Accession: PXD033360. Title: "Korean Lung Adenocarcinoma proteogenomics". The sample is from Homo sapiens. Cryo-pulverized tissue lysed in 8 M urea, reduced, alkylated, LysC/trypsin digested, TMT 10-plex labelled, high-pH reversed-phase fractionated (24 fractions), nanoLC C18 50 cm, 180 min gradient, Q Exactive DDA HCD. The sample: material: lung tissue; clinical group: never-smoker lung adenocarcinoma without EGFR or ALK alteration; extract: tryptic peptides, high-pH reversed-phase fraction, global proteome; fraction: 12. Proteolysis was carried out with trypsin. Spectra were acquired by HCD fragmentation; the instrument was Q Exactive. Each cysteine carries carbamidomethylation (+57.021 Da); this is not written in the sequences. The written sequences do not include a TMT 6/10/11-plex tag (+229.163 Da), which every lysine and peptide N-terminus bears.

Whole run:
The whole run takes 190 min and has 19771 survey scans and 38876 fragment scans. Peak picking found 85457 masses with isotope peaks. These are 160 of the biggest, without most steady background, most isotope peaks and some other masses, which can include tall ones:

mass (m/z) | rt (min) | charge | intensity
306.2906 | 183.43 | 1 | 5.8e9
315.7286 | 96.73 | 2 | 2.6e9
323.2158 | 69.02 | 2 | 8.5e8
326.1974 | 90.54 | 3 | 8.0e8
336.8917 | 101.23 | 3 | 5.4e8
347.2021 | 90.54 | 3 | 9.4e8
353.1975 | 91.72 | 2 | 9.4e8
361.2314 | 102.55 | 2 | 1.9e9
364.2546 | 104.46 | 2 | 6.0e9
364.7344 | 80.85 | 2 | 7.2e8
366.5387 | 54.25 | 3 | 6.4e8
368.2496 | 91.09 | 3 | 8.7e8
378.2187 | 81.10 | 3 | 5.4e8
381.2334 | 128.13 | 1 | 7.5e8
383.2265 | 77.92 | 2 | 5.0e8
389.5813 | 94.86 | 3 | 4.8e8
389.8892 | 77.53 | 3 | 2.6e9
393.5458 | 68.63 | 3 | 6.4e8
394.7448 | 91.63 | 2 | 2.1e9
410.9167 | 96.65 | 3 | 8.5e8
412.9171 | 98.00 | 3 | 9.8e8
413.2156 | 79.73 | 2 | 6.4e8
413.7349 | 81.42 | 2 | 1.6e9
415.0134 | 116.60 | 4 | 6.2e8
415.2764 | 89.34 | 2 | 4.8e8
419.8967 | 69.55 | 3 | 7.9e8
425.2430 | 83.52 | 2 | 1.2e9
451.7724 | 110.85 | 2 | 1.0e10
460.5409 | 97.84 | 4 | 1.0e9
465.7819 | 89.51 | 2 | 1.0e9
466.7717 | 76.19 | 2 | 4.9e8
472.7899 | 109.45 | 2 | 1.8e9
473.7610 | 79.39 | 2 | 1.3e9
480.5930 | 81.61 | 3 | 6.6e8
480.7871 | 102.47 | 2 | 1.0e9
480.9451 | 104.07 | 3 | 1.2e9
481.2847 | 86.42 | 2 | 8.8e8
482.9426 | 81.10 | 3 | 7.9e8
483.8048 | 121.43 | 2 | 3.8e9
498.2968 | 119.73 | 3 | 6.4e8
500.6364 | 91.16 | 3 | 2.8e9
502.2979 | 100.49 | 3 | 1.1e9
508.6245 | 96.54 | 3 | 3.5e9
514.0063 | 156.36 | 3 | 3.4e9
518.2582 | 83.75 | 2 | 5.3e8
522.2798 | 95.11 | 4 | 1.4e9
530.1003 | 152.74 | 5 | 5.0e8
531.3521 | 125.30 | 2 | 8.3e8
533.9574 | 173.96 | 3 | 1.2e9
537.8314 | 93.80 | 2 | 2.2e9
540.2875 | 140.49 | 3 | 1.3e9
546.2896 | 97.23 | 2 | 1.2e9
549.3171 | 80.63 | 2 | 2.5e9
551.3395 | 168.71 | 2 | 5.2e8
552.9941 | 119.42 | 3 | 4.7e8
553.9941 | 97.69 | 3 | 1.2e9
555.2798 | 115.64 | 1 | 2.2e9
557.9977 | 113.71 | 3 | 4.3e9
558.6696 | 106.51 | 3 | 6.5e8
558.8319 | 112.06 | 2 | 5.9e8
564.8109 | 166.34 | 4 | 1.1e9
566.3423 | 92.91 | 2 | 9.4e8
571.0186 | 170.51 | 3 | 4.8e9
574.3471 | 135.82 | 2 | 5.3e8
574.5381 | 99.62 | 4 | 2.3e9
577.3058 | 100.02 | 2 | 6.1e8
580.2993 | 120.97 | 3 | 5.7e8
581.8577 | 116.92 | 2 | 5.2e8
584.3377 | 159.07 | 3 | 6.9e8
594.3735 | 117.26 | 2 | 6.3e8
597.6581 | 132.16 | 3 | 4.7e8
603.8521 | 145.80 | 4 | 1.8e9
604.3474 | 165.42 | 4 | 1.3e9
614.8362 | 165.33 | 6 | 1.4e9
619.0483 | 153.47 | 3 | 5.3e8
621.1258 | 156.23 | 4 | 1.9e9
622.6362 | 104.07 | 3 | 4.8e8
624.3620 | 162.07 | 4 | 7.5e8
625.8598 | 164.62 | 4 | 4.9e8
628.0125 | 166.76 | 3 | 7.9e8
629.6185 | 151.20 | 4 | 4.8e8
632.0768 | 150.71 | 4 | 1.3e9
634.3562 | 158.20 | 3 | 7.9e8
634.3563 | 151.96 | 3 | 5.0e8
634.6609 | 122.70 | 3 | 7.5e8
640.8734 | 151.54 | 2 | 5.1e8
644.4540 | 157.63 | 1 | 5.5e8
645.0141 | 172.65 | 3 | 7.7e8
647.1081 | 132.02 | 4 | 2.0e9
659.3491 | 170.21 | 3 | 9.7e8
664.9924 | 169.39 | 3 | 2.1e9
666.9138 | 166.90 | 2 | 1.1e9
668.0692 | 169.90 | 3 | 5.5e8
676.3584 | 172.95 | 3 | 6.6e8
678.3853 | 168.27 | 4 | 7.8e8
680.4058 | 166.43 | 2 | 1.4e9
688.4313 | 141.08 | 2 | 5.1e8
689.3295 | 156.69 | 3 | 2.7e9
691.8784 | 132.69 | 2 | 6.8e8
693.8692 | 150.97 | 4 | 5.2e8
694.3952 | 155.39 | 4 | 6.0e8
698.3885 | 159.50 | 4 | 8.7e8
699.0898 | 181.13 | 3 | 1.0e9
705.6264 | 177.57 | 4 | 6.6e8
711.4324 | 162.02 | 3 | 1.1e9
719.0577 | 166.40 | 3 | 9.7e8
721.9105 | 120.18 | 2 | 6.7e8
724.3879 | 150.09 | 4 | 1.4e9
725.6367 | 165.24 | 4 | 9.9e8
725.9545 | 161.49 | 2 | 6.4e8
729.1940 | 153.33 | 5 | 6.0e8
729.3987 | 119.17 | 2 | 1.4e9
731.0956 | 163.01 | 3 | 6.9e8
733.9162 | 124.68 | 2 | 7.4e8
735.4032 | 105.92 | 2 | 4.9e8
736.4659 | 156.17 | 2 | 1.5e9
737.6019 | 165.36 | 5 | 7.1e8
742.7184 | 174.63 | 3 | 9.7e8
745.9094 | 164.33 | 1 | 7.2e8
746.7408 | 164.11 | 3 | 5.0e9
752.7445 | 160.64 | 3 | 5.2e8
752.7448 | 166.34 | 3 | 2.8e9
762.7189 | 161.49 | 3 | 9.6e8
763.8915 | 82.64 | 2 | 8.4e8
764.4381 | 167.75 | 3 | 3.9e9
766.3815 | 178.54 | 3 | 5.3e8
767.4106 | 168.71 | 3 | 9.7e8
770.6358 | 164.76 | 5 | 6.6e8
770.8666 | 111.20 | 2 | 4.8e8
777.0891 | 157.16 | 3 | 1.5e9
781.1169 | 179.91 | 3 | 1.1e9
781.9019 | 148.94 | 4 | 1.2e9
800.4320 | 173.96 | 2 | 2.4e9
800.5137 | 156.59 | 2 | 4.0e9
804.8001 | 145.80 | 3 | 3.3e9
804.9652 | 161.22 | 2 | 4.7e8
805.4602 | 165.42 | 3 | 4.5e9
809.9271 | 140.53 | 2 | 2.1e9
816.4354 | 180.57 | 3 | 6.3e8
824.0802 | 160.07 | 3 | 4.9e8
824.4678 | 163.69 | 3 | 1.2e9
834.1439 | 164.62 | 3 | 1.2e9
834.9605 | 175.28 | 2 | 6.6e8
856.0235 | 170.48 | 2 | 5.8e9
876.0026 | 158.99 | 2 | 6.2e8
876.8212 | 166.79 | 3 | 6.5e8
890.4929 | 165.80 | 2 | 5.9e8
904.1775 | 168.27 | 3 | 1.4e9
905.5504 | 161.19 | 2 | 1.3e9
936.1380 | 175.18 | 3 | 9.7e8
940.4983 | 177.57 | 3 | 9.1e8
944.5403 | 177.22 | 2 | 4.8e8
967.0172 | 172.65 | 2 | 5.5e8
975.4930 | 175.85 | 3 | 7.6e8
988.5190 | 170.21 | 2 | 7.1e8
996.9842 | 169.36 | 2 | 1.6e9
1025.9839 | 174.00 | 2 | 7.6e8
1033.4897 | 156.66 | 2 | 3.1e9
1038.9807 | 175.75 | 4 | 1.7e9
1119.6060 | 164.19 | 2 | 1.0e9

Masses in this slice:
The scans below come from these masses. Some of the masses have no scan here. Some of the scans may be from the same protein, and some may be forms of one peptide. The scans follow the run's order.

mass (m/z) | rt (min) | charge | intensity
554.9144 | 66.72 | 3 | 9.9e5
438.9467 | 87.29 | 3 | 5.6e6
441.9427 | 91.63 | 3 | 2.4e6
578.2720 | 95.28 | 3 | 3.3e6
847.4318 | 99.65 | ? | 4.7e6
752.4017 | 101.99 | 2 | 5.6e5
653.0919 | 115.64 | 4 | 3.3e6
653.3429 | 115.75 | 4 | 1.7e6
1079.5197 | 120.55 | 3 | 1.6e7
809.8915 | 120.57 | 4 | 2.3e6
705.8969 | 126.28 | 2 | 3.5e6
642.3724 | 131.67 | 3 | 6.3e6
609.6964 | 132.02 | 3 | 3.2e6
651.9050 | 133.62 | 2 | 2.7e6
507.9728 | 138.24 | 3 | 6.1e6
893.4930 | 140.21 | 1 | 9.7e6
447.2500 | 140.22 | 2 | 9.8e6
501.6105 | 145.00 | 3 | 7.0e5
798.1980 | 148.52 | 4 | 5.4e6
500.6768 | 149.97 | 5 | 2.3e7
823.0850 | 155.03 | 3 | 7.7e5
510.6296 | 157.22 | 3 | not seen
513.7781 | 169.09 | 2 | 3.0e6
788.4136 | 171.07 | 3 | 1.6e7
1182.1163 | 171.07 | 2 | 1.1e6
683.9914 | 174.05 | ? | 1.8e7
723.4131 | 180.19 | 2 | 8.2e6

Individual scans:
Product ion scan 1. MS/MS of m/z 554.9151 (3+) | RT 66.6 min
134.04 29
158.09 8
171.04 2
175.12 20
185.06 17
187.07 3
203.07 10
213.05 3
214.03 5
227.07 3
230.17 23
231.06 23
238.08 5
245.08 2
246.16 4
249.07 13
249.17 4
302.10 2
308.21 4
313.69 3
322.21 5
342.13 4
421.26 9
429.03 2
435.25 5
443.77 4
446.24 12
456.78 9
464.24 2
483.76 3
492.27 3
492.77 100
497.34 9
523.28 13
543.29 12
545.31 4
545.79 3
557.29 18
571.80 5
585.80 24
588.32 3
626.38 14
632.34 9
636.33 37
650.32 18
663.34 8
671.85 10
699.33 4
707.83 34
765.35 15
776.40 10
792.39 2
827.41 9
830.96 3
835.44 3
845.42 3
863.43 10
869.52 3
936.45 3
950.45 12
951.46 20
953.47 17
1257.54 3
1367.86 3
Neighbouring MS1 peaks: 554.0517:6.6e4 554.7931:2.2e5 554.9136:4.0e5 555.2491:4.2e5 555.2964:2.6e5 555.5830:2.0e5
Best match: no peptide assigned
Part of the spectrum fits: SEVSSGSAR, charge 2, m/z 554.79; its peaks: y1 175.12; y2 246.16; b2 446.24; b3 545.31; b4 632.34; y7 663.34; b6 776.40; y8 792.39; b7 863.43

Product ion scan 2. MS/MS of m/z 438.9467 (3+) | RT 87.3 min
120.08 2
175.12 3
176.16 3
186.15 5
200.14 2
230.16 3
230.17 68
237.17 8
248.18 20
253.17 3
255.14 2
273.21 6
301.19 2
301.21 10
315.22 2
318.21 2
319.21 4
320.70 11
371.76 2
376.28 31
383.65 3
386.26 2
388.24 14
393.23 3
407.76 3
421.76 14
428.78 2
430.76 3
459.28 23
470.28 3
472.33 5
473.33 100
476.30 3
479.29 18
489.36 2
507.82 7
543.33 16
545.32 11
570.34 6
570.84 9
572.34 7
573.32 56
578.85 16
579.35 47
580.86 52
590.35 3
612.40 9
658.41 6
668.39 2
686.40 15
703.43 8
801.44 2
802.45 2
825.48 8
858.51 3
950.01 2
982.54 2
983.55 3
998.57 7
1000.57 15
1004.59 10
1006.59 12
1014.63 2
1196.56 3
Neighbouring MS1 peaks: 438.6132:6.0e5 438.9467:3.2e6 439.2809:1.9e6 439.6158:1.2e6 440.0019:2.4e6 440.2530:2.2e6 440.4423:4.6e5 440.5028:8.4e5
Best match: ASANLRPK
How sure: almost certain
Source protein: General transcription factor 3C polypeptide 1 (GTF3C1, Q12789)
Ions assigned: y2 473.33; tag ion 230.17; b4 573.32; y1 376.28; b3 459.28; b5 686.40; b2 388.24; b6^2 421.76; a4 545.32; b1 301.21; y3-17 612.40; b6-17 825.48; y2^2 237.17; y7^2 507.82; a5 658.41; a1 273.21; b7^2 470.28; y3^2 315.22; y5^2 428.78; y4^2 371.76; y7 1014.63; b5-18 668.39

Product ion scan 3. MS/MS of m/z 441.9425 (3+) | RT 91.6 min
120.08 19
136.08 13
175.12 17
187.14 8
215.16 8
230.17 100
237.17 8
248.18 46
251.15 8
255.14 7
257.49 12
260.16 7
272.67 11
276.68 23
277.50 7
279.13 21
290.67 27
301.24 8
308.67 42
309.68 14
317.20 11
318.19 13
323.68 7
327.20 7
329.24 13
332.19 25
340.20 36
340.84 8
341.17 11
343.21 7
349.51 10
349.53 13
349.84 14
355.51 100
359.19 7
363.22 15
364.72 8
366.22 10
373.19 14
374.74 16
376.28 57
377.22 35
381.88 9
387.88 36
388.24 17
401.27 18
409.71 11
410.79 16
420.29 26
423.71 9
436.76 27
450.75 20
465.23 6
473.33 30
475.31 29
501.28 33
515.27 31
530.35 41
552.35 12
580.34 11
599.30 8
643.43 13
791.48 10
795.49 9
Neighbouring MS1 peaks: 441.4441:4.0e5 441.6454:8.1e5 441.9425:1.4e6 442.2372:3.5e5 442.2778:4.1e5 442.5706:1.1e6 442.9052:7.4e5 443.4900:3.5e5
Best match: VNHTLGPK
How sure: almost certain
Source protein: General transcription factor 3C polypeptide 1 (GTF3C1, Q12789)
Ions assigned: tag ion 230.17; y1 376.28; y3 530.35; y2 473.33; b3^2 290.67; b4-18^2 332.19; y4 643.43; b1 329.24; a3 552.35; b3 580.34; a1 301.24; y2^2 237.17

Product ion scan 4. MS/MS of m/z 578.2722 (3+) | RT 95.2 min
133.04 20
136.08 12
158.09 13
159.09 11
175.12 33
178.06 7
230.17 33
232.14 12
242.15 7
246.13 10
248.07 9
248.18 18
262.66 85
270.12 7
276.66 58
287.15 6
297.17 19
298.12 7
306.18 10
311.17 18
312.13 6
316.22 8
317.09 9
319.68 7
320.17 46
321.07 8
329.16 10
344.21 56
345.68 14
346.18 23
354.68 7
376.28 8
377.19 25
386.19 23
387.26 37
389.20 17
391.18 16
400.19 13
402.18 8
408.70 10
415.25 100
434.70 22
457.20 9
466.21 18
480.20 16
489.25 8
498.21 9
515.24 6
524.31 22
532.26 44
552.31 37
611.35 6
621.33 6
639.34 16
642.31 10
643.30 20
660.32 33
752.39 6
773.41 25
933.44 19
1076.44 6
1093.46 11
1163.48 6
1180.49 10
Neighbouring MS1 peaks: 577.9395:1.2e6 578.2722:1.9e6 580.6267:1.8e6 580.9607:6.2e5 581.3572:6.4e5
Best match: NAHSCCLQWNGR as its M+1 isotope
How sure: almost certain
Source protein: E3 ubiquitin-protein ligase TRIM47 (TRIM47, Q96LD4)
Ions assigned: b2 415.25; b3^2 276.66; b1 344.21; b4^2 320.17; y4 532.26; a2 387.26; b3 552.31; y1 175.12; y5 660.32; tag ion 230.17; y6 773.41; y3 346.18; a3 524.31; y5-17 643.30; imm. C(cam) 133.04; y7 933.44; b4-18^2 311.17; b6^2 480.20; b5-18^2 391.18; b4 639.34; y1-17 158.09; b5^2 400.19; y2 232.14; y8 1093.46; imm. W 159.09; y9 1180.49; y3-17 329.16; int. SC 248.07; int. CC 321.07; a1 316.22; int. CLQ 402.18; int. LQ 242.15; b4-18 621.33; a4 611.35; y9-17 1163.48; y4-17 515.24; y8-17 1076.44

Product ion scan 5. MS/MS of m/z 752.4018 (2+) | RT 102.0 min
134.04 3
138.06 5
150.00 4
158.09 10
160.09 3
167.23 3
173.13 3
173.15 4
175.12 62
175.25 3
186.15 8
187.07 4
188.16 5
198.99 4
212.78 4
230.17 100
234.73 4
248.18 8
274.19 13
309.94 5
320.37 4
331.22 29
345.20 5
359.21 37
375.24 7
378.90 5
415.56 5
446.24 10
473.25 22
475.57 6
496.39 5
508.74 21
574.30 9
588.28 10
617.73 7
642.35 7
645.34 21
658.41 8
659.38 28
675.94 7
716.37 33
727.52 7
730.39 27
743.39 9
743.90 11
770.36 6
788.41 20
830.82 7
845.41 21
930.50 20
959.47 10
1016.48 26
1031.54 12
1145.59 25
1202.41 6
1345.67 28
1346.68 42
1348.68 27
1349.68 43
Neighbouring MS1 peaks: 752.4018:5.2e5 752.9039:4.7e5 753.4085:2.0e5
Best match: ENTAAENGLTVR
How sure: almost certain
Source protein: General transcription factor 3C polypeptide 1 (GTF3C1, Q12789)
Ions assigned: tag ion 230.17; y1 175.12; b1 359.21; b5 716.37; a1 331.22; y6 659.38; b8 1016.48; y11 1145.59; b2 473.25; b6 845.41; b4 645.34; y9 930.50; y2 274.19; y10 1031.54; prec-18^2 isotope 743.90; y1-17 158.09; b7 959.47; prec-18^2 743.39; b3 574.30; y3 375.24; y6-17 642.35

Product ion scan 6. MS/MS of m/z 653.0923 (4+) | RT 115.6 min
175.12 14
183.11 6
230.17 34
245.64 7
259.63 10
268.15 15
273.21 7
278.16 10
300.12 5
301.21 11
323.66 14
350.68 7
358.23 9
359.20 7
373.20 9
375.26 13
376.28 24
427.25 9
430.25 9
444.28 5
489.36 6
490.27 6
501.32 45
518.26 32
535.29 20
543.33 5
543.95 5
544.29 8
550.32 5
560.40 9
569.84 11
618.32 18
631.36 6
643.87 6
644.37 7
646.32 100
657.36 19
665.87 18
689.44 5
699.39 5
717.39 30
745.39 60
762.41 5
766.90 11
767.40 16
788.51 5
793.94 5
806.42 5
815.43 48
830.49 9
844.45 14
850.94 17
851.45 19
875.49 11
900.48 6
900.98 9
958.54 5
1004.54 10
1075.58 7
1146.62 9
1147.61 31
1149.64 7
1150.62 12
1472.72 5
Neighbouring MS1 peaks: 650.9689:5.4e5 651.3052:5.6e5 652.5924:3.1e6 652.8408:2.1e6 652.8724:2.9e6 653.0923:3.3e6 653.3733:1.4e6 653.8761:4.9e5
Best match: AGCQVVAPSDM[+15.9949]MDGRVEAIK as its M+1 isotope
How sure: about even
Other possibilities: AGCQVVAPSDMM[+15.9949]DGRVEAIK as its M+1 isotope, less likely; AGCQVVAP[+15.9949]SDMMDGRVEAIK as its M+1 isotope, less likely
The doubt is over which residue is modified.
Source protein: Delta-aminolevulinic acid dehydratase (ALAD, P13716)
Ions assigned for the first candidate: b4 646.32; b5 745.39; y7^2 501.32; tag ion 230.17; b3 518.26; a5 717.39; y1 376.28; a4 618.32; b6 844.45; b1 301.21; b2 358.23; y3 560.40; a1 273.21; a3 490.27; y2 489.36; y4 689.44; int. PSD 300.12; y5 788.51; y8-17^2 550.32

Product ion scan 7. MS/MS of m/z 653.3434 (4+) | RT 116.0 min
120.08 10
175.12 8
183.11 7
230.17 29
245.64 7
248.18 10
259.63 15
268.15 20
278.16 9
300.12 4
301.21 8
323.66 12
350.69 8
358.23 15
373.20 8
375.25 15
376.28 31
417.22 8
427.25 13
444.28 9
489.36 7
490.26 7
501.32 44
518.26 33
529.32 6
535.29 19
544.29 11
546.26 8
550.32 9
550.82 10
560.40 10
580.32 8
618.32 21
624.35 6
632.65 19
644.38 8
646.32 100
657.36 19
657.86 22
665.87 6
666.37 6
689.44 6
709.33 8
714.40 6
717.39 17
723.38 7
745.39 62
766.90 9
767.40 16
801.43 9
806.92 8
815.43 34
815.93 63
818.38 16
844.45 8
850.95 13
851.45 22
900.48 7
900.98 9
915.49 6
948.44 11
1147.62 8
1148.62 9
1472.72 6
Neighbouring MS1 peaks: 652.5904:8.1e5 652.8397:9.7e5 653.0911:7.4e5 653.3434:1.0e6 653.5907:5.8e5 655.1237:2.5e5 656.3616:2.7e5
Best match: AGCQVVAPSDM[+15.9949]MDGRVEAIK as its M+2 isotope
How sure: more likely than not
Other possibilities: AGCQVVAP[+15.9949]SDMMDGRVEAIK as its M+2 isotope, less likely; AGCQVVAPSDMM[+15.9949]DGRVEAIK as its M+2 isotope, less likely
The doubt is over which residue is modified.
Source protein: Delta-aminolevulinic acid dehydratase (ALAD, P13716)
Ions assigned for the first candidate: b4 646.32; b5 745.39; y7^2 501.32; b3 518.26; y1 376.28; tag ion 230.17; a4 618.32; a5 717.39; b2 358.23; y8-17^2 isotope 550.82; y3 560.40; y8-17^2 550.32; b1 301.21; b6 844.45; y2 489.36; a3 490.26; y4 689.44; y9^2 624.35; b7 915.49; int. PSD 300.12

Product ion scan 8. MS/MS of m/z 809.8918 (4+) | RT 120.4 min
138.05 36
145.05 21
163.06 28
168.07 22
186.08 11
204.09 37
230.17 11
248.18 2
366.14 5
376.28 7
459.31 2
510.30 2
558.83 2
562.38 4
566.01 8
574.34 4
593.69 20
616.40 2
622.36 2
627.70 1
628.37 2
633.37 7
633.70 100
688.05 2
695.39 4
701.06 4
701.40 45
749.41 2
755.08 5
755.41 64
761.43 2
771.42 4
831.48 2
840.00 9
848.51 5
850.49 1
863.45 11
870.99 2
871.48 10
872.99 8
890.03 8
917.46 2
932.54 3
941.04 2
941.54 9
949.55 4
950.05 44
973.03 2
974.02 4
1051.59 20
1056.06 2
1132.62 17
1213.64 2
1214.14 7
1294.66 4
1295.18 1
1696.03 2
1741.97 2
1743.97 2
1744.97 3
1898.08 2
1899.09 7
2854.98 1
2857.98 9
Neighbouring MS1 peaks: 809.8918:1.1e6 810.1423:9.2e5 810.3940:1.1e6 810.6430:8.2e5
Best match: GSLSYLN[+1540.5285]VTRK
How sure: highly likely
Source protein: Cathepsin D (CTSD, P07339)
Ions assigned: Y1^3 633.70; Y3^3 755.41; Y2^3 701.40; Y1^2 950.05; ox HexNAc 204.09; ox HexNAc fragment 138.05; ox HexNAc-2H2O 168.07; Y2^2 1051.59; Y3^2 1132.62; Y5^3 863.45; tag ion 230.17; ox HexNAc-H2O 186.08; Y0^3 566.01; Y1 1899.09; y1 376.28; Y0^2 848.51; ox HexHexNAc 366.14; b4 574.34; Y5^2 1294.66; Y0 1696.03; y3-17 616.40; a3 459.31; Y4^2 1213.64; b6 850.49

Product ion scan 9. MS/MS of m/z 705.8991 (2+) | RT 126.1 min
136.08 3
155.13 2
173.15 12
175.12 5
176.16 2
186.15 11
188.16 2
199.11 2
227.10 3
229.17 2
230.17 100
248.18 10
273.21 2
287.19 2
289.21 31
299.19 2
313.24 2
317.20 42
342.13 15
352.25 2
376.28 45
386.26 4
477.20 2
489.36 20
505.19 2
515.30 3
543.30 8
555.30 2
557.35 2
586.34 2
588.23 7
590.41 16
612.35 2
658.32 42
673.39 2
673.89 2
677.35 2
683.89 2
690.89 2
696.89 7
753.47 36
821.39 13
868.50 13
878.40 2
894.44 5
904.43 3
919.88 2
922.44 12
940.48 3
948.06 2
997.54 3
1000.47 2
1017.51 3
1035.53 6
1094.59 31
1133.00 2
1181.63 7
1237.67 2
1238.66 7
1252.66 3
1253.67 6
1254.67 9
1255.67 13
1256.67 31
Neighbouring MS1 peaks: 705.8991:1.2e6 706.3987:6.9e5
Best match: SPEDYTLK
How sure: almost certain
Source protein: Cathepsin D (CTSD, P07339)
Ions assigned: tag ion 230.17; y1 376.28; b4 658.32; b1 317.20; y4 753.47; a1 289.21; y7 1094.59; y2 489.36; y3 590.41; int. PED 342.13; y5 868.50; b5 821.39; b6 922.44; b3 543.30; prec-18^2 696.89; b7 1035.53; a6 894.44; a2 386.26; a3 515.30; y6 997.54; int. PE 227.10; imm. Y 136.08; b7-18 1017.51; b6-18 904.43; int. PEDY 505.19; int. PE-28 199.11

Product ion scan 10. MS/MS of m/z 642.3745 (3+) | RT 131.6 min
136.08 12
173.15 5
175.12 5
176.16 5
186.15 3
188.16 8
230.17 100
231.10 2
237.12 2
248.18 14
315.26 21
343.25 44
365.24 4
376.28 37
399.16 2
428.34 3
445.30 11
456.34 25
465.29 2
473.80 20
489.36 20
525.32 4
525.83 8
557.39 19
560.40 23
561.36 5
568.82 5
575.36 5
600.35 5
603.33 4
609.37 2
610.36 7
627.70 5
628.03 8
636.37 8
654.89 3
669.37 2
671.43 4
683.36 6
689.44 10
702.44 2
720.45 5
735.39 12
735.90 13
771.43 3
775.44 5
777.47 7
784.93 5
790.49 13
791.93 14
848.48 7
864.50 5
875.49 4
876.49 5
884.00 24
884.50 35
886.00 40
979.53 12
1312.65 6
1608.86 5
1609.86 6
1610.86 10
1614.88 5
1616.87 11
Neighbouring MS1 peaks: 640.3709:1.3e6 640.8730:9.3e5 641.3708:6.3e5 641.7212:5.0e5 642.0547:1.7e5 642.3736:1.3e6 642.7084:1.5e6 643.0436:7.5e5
Best match: LITYGSDRTEALK
How sure: almost certain
Source protein: Propionyl-CoA carboxylase alpha chain, mitochondrial (PCCA, P05165)
Ions assigned: tag ion 230.17; b1 343.25; y1 376.28; b2 456.34; y3 560.40; a1 315.26; y2 489.36; y6^2 473.80; b3 557.39; y12^2 791.93; y11^2 isotope 735.90; y5 790.49; imm. Y 136.08; y11^2 735.39; b7 979.53; y4 689.44; prec-18^3 636.37; b5 777.47; b10^2 683.36; b6 864.50; b4 720.45; y9^2 603.33; y4-18 671.43; a2 428.34; b4-18 702.44; int. TE 231.10; y6-17^2 465.29

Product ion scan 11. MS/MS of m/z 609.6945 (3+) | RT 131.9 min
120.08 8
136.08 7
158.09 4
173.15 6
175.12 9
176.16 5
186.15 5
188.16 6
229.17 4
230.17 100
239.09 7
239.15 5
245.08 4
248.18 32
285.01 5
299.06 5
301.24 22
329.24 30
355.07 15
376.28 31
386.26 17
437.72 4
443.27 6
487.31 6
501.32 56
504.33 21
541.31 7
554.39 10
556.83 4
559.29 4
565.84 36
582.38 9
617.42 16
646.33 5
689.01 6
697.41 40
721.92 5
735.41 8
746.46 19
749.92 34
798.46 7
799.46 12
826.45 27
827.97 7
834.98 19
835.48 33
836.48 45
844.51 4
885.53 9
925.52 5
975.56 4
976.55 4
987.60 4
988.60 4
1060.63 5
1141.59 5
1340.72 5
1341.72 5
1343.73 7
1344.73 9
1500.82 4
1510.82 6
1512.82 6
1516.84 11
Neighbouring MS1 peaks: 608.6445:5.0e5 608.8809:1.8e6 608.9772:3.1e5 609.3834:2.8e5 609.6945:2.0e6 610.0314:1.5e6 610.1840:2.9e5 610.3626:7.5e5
Best match: VGPVDEVRELQK
How sure: almost certain
Source protein: Cathepsin D (CTSD, P07339)
Ions assigned: tag ion 230.17; y6^2 501.32; b5 697.41; y7^2 565.84; y11^2 749.92; y1 376.28; b1 329.24; b6 826.45; a1 301.24; y2 504.33; y4 746.46; b2 386.26; y3 617.42; a4 554.39; b4 582.38; y5-17 885.53; a6 798.46; b8^2 541.31; y5-17^2 443.27; y2-17 487.31; b7 925.52; int. DE 245.08; y7-18^2 556.83

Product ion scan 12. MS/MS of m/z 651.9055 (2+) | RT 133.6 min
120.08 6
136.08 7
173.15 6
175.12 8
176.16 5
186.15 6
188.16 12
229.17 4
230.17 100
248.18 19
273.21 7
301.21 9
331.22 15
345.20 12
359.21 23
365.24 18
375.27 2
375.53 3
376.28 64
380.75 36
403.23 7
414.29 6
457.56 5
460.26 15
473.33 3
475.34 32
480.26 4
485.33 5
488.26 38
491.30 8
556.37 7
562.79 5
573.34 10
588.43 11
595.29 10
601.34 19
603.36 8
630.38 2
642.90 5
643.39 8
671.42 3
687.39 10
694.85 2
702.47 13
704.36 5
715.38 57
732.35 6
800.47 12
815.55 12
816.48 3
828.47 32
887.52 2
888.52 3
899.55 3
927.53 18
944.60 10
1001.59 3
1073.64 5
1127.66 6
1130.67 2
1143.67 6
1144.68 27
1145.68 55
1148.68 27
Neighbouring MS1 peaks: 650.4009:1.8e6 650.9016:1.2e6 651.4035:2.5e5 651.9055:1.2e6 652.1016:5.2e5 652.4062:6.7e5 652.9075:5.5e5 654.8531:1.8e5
Best match: EELNIVK
How sure: almost certain
Source protein: Eukaryotic translation initiation factor 2D (EIF2D, P41214)
Ions assigned: tag ion 230.17; y1 376.28; b4 715.38; b2 488.26; b5 828.47; y2 475.34; b1 359.21; b3 601.34; b6 927.53; a2 460.26; a1 331.22; y4 702.47; y5 815.55; a5 800.47; y3 588.43; y6 944.60; a3 573.34; a4 687.39; prec-17^2 643.39; prec-18^2 642.90

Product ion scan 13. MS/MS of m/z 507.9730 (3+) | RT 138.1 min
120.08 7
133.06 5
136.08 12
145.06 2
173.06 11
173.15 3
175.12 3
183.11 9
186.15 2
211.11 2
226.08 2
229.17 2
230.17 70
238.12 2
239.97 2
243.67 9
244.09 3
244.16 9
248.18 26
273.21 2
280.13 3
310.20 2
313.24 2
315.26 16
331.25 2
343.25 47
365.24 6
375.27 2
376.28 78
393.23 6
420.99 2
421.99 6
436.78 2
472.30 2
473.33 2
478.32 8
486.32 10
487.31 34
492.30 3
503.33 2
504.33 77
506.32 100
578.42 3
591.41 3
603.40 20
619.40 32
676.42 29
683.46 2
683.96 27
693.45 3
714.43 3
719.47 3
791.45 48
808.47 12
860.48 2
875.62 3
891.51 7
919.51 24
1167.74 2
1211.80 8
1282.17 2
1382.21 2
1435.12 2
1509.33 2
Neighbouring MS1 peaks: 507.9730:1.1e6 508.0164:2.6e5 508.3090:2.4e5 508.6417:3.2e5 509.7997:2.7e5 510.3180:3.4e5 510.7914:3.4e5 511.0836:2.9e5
Best match: IYIGDQVQK
How sure: almost certain
Source protein: Exportin-7 (XPO7, Q9UIA9)
Ions assigned: b2 506.32; y1 376.28; y2 504.33; tag ion 230.17; b5 791.45; b1 343.25; y2-17 487.31; b3 619.40; b4 676.42; b6 919.51; y3 603.40; a1 315.26; imm. Y 136.08; int. GD 173.06; y2-18 486.32; y2-17^2 244.16; a2 478.32; a6 891.51; a3 591.41; int. DQ 244.09; y4-17 714.43; int. GD-28 145.06

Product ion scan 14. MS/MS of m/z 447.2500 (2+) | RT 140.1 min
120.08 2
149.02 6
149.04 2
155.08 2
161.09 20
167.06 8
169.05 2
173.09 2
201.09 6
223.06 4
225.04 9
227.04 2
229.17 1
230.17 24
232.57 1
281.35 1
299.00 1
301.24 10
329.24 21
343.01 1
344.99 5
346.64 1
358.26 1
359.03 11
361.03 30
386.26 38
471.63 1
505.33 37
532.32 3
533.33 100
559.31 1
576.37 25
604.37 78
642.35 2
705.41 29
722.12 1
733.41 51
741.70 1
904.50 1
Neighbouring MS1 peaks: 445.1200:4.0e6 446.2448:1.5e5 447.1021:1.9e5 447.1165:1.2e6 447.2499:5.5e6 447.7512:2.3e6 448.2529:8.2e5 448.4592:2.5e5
Best match: VGFAEAA
How sure: highly likely
Source protein: Cathepsin D (CTSD, P07339)
Ions assigned: b3 533.33; b4 604.37; b5 733.41; b2 386.26; a3 505.33; a5 705.41; a4 576.37; tag ion 230.17; b1 329.24; y2 161.09; a1 301.24; int. AE 201.09; imm. F 120.08; int. AE-28 173.09; a2 358.26

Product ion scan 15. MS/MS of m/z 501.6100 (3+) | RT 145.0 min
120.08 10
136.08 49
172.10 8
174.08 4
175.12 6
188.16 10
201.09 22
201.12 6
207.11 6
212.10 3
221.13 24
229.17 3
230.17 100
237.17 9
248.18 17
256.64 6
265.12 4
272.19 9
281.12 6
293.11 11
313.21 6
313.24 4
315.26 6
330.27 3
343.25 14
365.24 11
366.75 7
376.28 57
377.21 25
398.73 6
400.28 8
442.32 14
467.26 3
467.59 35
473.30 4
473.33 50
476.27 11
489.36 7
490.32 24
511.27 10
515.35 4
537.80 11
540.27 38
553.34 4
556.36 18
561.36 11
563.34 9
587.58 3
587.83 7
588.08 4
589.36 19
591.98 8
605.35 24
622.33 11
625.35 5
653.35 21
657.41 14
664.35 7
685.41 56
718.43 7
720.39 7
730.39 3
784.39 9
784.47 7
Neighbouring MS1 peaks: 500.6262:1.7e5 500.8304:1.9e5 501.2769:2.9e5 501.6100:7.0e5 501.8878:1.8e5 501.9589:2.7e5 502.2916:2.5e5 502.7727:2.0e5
Best match: M[+15.9949]YLMLDNK as its M+1 isotope
How sure: almost certain
Source protein: Signal transducer and activator of transcription 1-alpha/beta (STAT1, P42224)
Ions assigned: tag ion 230.17; y1 376.28; imm. Y 136.08; b2 540.27; b1 377.21; y3 605.35; y2 490.32; b3 653.35; b3-64 589.36; b2-64 476.27; b4 784.39; y4 718.43; b4-64 720.39; a3 625.35; y2-17 473.30

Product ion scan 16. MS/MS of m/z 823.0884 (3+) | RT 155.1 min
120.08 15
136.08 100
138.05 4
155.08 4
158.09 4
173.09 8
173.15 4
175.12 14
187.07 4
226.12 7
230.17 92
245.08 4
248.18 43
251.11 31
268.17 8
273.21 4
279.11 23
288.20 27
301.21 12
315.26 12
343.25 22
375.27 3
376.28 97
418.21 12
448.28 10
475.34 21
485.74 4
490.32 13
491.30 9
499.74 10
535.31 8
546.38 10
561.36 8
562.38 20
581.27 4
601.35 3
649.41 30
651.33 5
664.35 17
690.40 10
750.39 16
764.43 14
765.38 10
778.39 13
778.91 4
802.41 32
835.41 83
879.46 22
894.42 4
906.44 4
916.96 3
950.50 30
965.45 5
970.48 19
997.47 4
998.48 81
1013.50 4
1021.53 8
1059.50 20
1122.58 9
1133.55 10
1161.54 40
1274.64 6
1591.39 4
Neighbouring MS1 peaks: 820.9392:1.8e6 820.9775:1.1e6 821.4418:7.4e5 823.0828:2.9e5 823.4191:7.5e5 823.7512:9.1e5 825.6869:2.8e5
Best match: AFSENGYYLATAADDSSVK
How sure: almost certain
Source protein: Pre-mRNA-processing factor 19 (PRPF19, Q9UMS4)
Ions assigned: imm. Y 136.08; y1 376.28; tag ion 230.17; b6 835.41; b7 998.48; b8 1161.54; y7 950.50; y4 649.41; y6 879.46; y2 475.34; y3 562.38; a7 970.48; b4 664.35; imm. F 120.08; y5 764.43; b5 778.39; b1 301.21; b2 448.28; a8 1133.55; y9 1122.58; y8 1021.53; b3 535.31; int. AT 173.09; int. AT-18 155.08; int. AD 187.07; a1 273.21

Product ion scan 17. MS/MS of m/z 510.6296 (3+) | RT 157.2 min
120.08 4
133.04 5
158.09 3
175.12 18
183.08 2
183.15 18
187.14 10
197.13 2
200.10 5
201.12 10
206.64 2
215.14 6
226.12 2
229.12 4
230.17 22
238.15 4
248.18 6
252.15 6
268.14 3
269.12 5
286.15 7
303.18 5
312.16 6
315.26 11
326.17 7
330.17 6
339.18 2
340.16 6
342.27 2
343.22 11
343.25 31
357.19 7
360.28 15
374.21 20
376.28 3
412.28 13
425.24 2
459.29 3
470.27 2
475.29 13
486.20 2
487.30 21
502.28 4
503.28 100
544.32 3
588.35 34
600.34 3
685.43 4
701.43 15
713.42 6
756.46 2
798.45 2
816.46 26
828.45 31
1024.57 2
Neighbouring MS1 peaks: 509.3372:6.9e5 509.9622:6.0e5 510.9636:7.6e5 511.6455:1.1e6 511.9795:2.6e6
Best match: ICPIDITLAQR as its M+1 isotope
How sure: almost certain
Source protein: Eukaryotic translation initiation factor 2D (EIF2D, P41214)
Ions assigned: b2 503.28; y5 588.35; b1 343.25; b5 828.45; y7 816.46; tag ion 230.17; y4 487.30; y3 374.21; y1 175.12; y6 701.43; a2 475.29; a1 315.26; int. ID-28 201.12; int. IT-28 187.14; int. PID 326.17; y2-17 286.15; y3-17 357.19; b4 713.42; int. DIT 330.17; int. IT 215.14; int. DIT-18 312.16; y2 303.18; int. AQ 200.10; imm. C(cam) 133.04; a4 685.43; int. ID 229.12; y1-17 158.09; b3 600.34; y7-18 798.45; int. IT-18 197.13; y4-17 470.27; int. CPID 486.20; b7-18 1024.57

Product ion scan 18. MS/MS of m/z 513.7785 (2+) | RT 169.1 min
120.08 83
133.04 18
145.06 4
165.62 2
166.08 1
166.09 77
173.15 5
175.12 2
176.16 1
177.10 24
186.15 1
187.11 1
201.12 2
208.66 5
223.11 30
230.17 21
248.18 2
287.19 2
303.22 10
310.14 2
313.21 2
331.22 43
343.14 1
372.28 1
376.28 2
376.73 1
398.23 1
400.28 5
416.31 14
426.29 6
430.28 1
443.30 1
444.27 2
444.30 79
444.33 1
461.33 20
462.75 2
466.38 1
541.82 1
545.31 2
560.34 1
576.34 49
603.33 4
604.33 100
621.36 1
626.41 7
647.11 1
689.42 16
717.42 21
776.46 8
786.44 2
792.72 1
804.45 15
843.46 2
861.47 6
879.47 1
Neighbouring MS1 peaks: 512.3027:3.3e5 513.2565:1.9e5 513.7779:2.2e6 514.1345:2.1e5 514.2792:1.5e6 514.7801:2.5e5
Best match: TLCLSGF
How sure: almost certain
Source protein: Cathepsin D (CTSD, P07339)
Ions assigned: b3 604.33; imm. F 120.08; b2 444.30; y1 166.09; a3 576.34; b1 331.22; y2 223.11; b4 717.42; tag ion 230.17; imm. C(cam) 133.04; a4 689.42; b5 804.45; a2 416.31; a1 303.22; a5 776.46; b6 861.47; b2-18 426.29; int. SG 145.06; b5-18 786.44; b6-18 843.46; y3 310.14; int. LS 201.12

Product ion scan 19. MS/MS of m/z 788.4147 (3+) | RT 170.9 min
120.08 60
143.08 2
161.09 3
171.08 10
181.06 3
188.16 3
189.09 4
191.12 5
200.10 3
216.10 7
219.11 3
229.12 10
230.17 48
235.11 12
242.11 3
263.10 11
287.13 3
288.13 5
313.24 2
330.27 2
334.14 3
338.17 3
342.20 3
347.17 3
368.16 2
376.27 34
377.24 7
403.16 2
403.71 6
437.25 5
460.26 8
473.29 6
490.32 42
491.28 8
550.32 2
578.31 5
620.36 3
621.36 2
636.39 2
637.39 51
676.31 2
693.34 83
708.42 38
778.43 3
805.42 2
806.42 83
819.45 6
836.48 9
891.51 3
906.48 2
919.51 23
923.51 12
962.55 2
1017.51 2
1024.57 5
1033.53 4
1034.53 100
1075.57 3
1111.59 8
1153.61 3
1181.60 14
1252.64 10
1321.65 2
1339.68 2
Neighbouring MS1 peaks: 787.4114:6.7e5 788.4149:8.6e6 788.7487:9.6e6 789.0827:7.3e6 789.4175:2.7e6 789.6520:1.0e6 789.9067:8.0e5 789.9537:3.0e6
Best match: FNSDLIDFASTSQAFNK
How sure: almost certain
Source protein: Calmin (CLMN, Q96JQ2)
Ions assigned: b7 1034.53; b4 693.34; b5 806.42; imm. F 120.08; y3 637.39; tag ion 230.17; y2 490.32; y4 708.42; y1 376.27; b6 919.51; b8 1181.60; int. DF-28 235.11; y6 923.51; int. DF 263.10; int. DL 229.12; b9 1252.64; int. ST-18 171.08; y5 836.48; b2 491.28; y8 1111.59; int. SQ 216.10; b1 377.24; y2-17 473.29; y5-17 819.45; b3 578.31; y7 1024.57; int. FA-28 191.12; int. ST 189.09; int. SQA 287.13; a5 778.43; int. QAF 347.17; a6 891.51; int. QA 200.10; y3-17 620.36; int. ST-28 161.09; int. DLI 342.20; a8 1153.61; int. FA 219.11; int. DFA 334.14; b4-17 676.31; b7-17 1017.51; b10-18 1321.65; a3 550.32; y6-17 906.48; b10 1339.68

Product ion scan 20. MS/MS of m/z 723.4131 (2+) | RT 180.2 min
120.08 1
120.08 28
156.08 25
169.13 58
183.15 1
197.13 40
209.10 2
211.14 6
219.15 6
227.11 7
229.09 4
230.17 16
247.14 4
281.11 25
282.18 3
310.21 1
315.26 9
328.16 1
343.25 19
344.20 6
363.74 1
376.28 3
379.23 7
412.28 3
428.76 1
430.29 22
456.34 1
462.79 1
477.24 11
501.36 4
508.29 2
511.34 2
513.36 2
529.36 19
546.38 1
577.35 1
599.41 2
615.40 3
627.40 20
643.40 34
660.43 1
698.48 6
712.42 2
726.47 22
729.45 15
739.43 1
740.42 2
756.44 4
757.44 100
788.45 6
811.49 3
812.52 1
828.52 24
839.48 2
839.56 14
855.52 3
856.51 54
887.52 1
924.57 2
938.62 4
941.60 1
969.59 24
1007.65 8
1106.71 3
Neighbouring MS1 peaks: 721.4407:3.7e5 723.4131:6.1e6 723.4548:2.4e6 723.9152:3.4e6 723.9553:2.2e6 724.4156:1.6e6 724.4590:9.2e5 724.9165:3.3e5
Best match: ISVNNVLPVFD
How sure: almost certain
Source protein: Cathepsin D (CTSD, P07339)
Ions assigned: b5 757.44; int. PV-28 169.13; b6 856.51; int. PV 197.13; b4 643.40; imm. F 120.08; y2 281.11; a6 828.52; b7 969.59; b2 430.29; b3 529.36; b1 343.25; tag ion 230.17; a5 729.45; y4 477.24; a1 315.26; int. VF-28 219.15; int. PVF 344.20; int. LP 211.14; int. VF 247.14; a3 501.36; int. NN 229.09; b2-18 412.28; a4 615.40; b3-18 511.34; b6-17 839.48; b5-17 740.42; int. VLP 310.21; int. LP-28 183.15; a7 941.60; b5-18 739.43; int. VNN 328.16

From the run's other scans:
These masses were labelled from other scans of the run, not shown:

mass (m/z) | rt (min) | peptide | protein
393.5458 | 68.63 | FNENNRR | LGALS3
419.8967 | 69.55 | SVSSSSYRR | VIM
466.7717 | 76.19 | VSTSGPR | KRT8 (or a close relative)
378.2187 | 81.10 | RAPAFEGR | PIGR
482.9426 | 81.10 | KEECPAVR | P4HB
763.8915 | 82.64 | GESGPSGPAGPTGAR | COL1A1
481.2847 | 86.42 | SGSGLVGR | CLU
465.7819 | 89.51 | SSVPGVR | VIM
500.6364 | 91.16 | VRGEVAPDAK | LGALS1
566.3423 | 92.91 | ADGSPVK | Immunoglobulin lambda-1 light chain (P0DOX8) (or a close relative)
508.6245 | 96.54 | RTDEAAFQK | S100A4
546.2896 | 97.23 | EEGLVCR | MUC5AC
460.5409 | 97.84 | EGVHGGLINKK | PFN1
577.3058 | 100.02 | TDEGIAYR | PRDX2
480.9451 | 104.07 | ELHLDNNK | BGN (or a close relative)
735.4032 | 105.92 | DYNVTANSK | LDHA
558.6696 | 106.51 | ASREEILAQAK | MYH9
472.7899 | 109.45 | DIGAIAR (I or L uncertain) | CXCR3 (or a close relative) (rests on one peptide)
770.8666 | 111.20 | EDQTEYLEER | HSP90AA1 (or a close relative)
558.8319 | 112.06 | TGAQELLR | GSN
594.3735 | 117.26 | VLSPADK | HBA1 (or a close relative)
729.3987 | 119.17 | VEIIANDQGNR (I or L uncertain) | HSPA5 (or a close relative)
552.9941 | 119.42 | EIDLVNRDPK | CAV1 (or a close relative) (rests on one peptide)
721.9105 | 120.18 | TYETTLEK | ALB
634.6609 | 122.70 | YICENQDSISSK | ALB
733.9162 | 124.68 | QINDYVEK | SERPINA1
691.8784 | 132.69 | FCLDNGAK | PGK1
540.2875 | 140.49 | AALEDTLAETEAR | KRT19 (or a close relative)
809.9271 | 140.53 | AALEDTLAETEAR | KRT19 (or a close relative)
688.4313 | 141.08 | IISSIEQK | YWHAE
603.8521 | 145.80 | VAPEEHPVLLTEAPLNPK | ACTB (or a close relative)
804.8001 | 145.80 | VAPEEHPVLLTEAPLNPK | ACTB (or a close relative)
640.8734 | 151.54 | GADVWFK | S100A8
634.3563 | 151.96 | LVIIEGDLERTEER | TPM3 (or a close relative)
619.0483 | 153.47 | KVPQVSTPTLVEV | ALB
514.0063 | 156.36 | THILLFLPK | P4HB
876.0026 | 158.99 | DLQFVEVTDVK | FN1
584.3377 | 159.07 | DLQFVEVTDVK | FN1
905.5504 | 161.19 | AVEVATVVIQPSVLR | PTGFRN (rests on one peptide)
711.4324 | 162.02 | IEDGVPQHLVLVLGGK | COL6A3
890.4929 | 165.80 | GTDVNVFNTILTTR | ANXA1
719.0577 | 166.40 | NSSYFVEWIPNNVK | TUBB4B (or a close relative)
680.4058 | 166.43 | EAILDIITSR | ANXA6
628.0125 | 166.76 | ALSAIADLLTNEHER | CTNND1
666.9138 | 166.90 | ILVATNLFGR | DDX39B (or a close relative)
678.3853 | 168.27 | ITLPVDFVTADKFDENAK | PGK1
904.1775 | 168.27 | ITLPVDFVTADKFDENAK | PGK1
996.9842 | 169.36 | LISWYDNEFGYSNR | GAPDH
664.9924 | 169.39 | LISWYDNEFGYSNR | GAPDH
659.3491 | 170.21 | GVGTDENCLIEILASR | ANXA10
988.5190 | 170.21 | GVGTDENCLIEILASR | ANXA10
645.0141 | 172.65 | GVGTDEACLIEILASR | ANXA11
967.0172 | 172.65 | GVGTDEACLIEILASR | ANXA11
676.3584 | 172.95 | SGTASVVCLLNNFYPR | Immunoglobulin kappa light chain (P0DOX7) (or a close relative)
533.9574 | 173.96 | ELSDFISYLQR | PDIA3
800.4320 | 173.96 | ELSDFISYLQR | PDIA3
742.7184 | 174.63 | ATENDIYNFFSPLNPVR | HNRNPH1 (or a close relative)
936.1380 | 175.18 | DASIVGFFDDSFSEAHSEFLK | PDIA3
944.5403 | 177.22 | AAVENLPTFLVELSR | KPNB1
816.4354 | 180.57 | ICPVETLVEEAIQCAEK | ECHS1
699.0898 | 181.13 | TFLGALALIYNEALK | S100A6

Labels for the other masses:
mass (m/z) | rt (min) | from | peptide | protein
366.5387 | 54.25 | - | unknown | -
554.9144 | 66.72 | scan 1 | unknown | -
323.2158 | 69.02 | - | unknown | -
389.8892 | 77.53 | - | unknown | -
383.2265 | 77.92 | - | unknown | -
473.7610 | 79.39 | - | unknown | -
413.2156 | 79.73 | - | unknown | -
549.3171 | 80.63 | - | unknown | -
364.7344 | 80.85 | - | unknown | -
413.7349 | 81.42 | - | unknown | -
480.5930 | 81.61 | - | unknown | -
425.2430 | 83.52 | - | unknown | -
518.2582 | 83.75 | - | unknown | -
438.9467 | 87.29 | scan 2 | ASANLRPK | GTF3C1
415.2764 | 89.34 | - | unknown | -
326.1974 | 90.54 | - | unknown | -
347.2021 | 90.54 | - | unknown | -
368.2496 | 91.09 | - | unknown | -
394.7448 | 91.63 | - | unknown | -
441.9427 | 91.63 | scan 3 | VNHTLGPK | GTF3C1
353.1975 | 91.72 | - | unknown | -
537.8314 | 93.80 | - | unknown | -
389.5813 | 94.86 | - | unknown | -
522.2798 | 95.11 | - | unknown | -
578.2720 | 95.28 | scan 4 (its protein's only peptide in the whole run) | NAHSCCLQWNGR as its M+1 isotope | TRIM47 (rests on one peptide)
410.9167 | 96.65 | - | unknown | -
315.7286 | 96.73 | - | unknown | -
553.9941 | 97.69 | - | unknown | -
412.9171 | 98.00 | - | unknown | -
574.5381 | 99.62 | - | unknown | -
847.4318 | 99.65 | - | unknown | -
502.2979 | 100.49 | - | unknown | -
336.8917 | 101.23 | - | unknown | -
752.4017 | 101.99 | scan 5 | ENTAAENGLTVR | GTF3C1
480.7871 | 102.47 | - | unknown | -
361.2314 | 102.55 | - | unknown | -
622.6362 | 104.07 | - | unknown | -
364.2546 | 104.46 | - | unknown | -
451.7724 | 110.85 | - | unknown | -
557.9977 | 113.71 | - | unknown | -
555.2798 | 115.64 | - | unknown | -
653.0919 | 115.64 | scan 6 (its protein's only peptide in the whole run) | AGCQVVAPSDM[+15.9949]MDGRVEAIK as its M+1 isotope (site uncertain) | ALAD (rests on one peptide)
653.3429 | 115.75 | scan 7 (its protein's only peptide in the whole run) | AGCQVVAPSDM[+15.9949]MDGRVEAIK as its M+2 isotope (site uncertain) | ALAD (rests on one peptide)
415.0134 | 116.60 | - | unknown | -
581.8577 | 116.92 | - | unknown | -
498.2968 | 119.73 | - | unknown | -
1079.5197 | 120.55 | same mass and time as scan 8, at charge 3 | GSLSYLN[+1540.5285]VTRK | CTSD
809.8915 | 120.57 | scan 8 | GSLSYLN[+1540.5285]VTRK | CTSD
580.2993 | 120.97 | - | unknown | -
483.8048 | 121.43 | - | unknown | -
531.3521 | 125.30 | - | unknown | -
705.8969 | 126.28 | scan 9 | SPEDYTLK | CTSD
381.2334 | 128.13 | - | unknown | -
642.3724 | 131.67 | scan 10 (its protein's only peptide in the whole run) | LITYGSDRTEALK | PCCA (rests on one peptide)
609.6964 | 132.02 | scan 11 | VGPVDEVRELQK | CTSD
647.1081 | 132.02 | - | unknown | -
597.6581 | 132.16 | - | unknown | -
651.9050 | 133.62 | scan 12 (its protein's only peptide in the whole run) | EELNIVK | EIF2D (rests on one peptide)
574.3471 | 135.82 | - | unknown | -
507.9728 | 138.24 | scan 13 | IYIGDQVQK | XPO7
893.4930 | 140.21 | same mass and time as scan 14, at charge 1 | VGFAEAA | CTSD
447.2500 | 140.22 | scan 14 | VGFAEAA | CTSD
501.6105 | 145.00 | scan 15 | M[+15.9949]YLMLDNK as its M+1 isotope | STAT1
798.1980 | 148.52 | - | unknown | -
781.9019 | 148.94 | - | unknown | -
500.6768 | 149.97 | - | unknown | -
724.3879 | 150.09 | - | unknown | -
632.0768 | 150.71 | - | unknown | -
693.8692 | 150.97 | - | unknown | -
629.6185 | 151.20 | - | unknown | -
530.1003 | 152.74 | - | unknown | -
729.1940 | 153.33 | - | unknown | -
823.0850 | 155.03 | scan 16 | AFSENGYYLATAADDSSVK | PRPF19
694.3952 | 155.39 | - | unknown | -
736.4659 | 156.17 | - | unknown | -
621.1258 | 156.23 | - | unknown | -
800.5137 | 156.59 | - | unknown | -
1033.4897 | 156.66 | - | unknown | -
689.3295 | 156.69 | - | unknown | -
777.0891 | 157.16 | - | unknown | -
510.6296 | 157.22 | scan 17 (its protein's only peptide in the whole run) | ICPIDITLAQR as its M+1 isotope | EIF2D (rests on one peptide)
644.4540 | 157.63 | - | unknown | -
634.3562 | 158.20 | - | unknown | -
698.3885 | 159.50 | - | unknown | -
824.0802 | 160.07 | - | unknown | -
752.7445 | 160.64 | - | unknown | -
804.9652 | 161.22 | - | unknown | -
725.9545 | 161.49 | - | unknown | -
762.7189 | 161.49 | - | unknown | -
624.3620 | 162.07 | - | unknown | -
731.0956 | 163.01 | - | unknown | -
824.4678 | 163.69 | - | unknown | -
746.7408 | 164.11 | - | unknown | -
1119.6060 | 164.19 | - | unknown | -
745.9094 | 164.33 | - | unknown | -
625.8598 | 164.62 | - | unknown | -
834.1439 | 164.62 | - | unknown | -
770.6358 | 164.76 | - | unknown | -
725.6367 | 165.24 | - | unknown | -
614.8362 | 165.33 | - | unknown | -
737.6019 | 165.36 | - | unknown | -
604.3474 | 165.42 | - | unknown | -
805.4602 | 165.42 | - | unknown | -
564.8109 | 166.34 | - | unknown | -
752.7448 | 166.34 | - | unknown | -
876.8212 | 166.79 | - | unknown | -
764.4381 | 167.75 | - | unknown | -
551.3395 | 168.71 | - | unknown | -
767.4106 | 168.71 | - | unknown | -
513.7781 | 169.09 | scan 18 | TLCLSGF | CTSD
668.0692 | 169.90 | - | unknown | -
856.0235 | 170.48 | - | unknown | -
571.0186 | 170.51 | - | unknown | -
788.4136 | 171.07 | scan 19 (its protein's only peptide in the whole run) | FNSDLIDFASTSQAFNK | CLMN (rests on one peptide)
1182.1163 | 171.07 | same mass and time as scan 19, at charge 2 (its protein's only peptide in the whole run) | FNSDLIDFASTSQAFNK | CLMN (rests on one peptide)
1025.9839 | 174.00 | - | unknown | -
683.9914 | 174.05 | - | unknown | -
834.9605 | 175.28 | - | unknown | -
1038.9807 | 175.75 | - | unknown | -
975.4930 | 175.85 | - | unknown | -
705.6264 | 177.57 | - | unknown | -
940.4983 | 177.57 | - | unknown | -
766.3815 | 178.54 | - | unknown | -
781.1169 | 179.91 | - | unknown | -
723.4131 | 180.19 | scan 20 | ISVNNVLPVFD | CTSD
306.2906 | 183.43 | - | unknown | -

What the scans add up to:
- Scans 2, 3 and 5: 3 peptides of General transcription factor 3C polypeptide 1 (GTF3C1, Q12789). These scans cover residues 500-507, 1144-1155 and 1482-1489 of its 2109 residues.
- Scans 8, 9, 11, 14, 18 and 20: 6 peptides of Cathepsin D (CTSD, P07339). These scans cover residues 206-216, 257-267, 302-313, 350-357, 364-370 and 404-410 of its 412 residues.
- Scans 12 and 17: 2 peptides of Eukaryotic translation initiation factor 2D (EIF2D, P41214). These scans cover residues 46-52 and 488-498 of its 584 residues.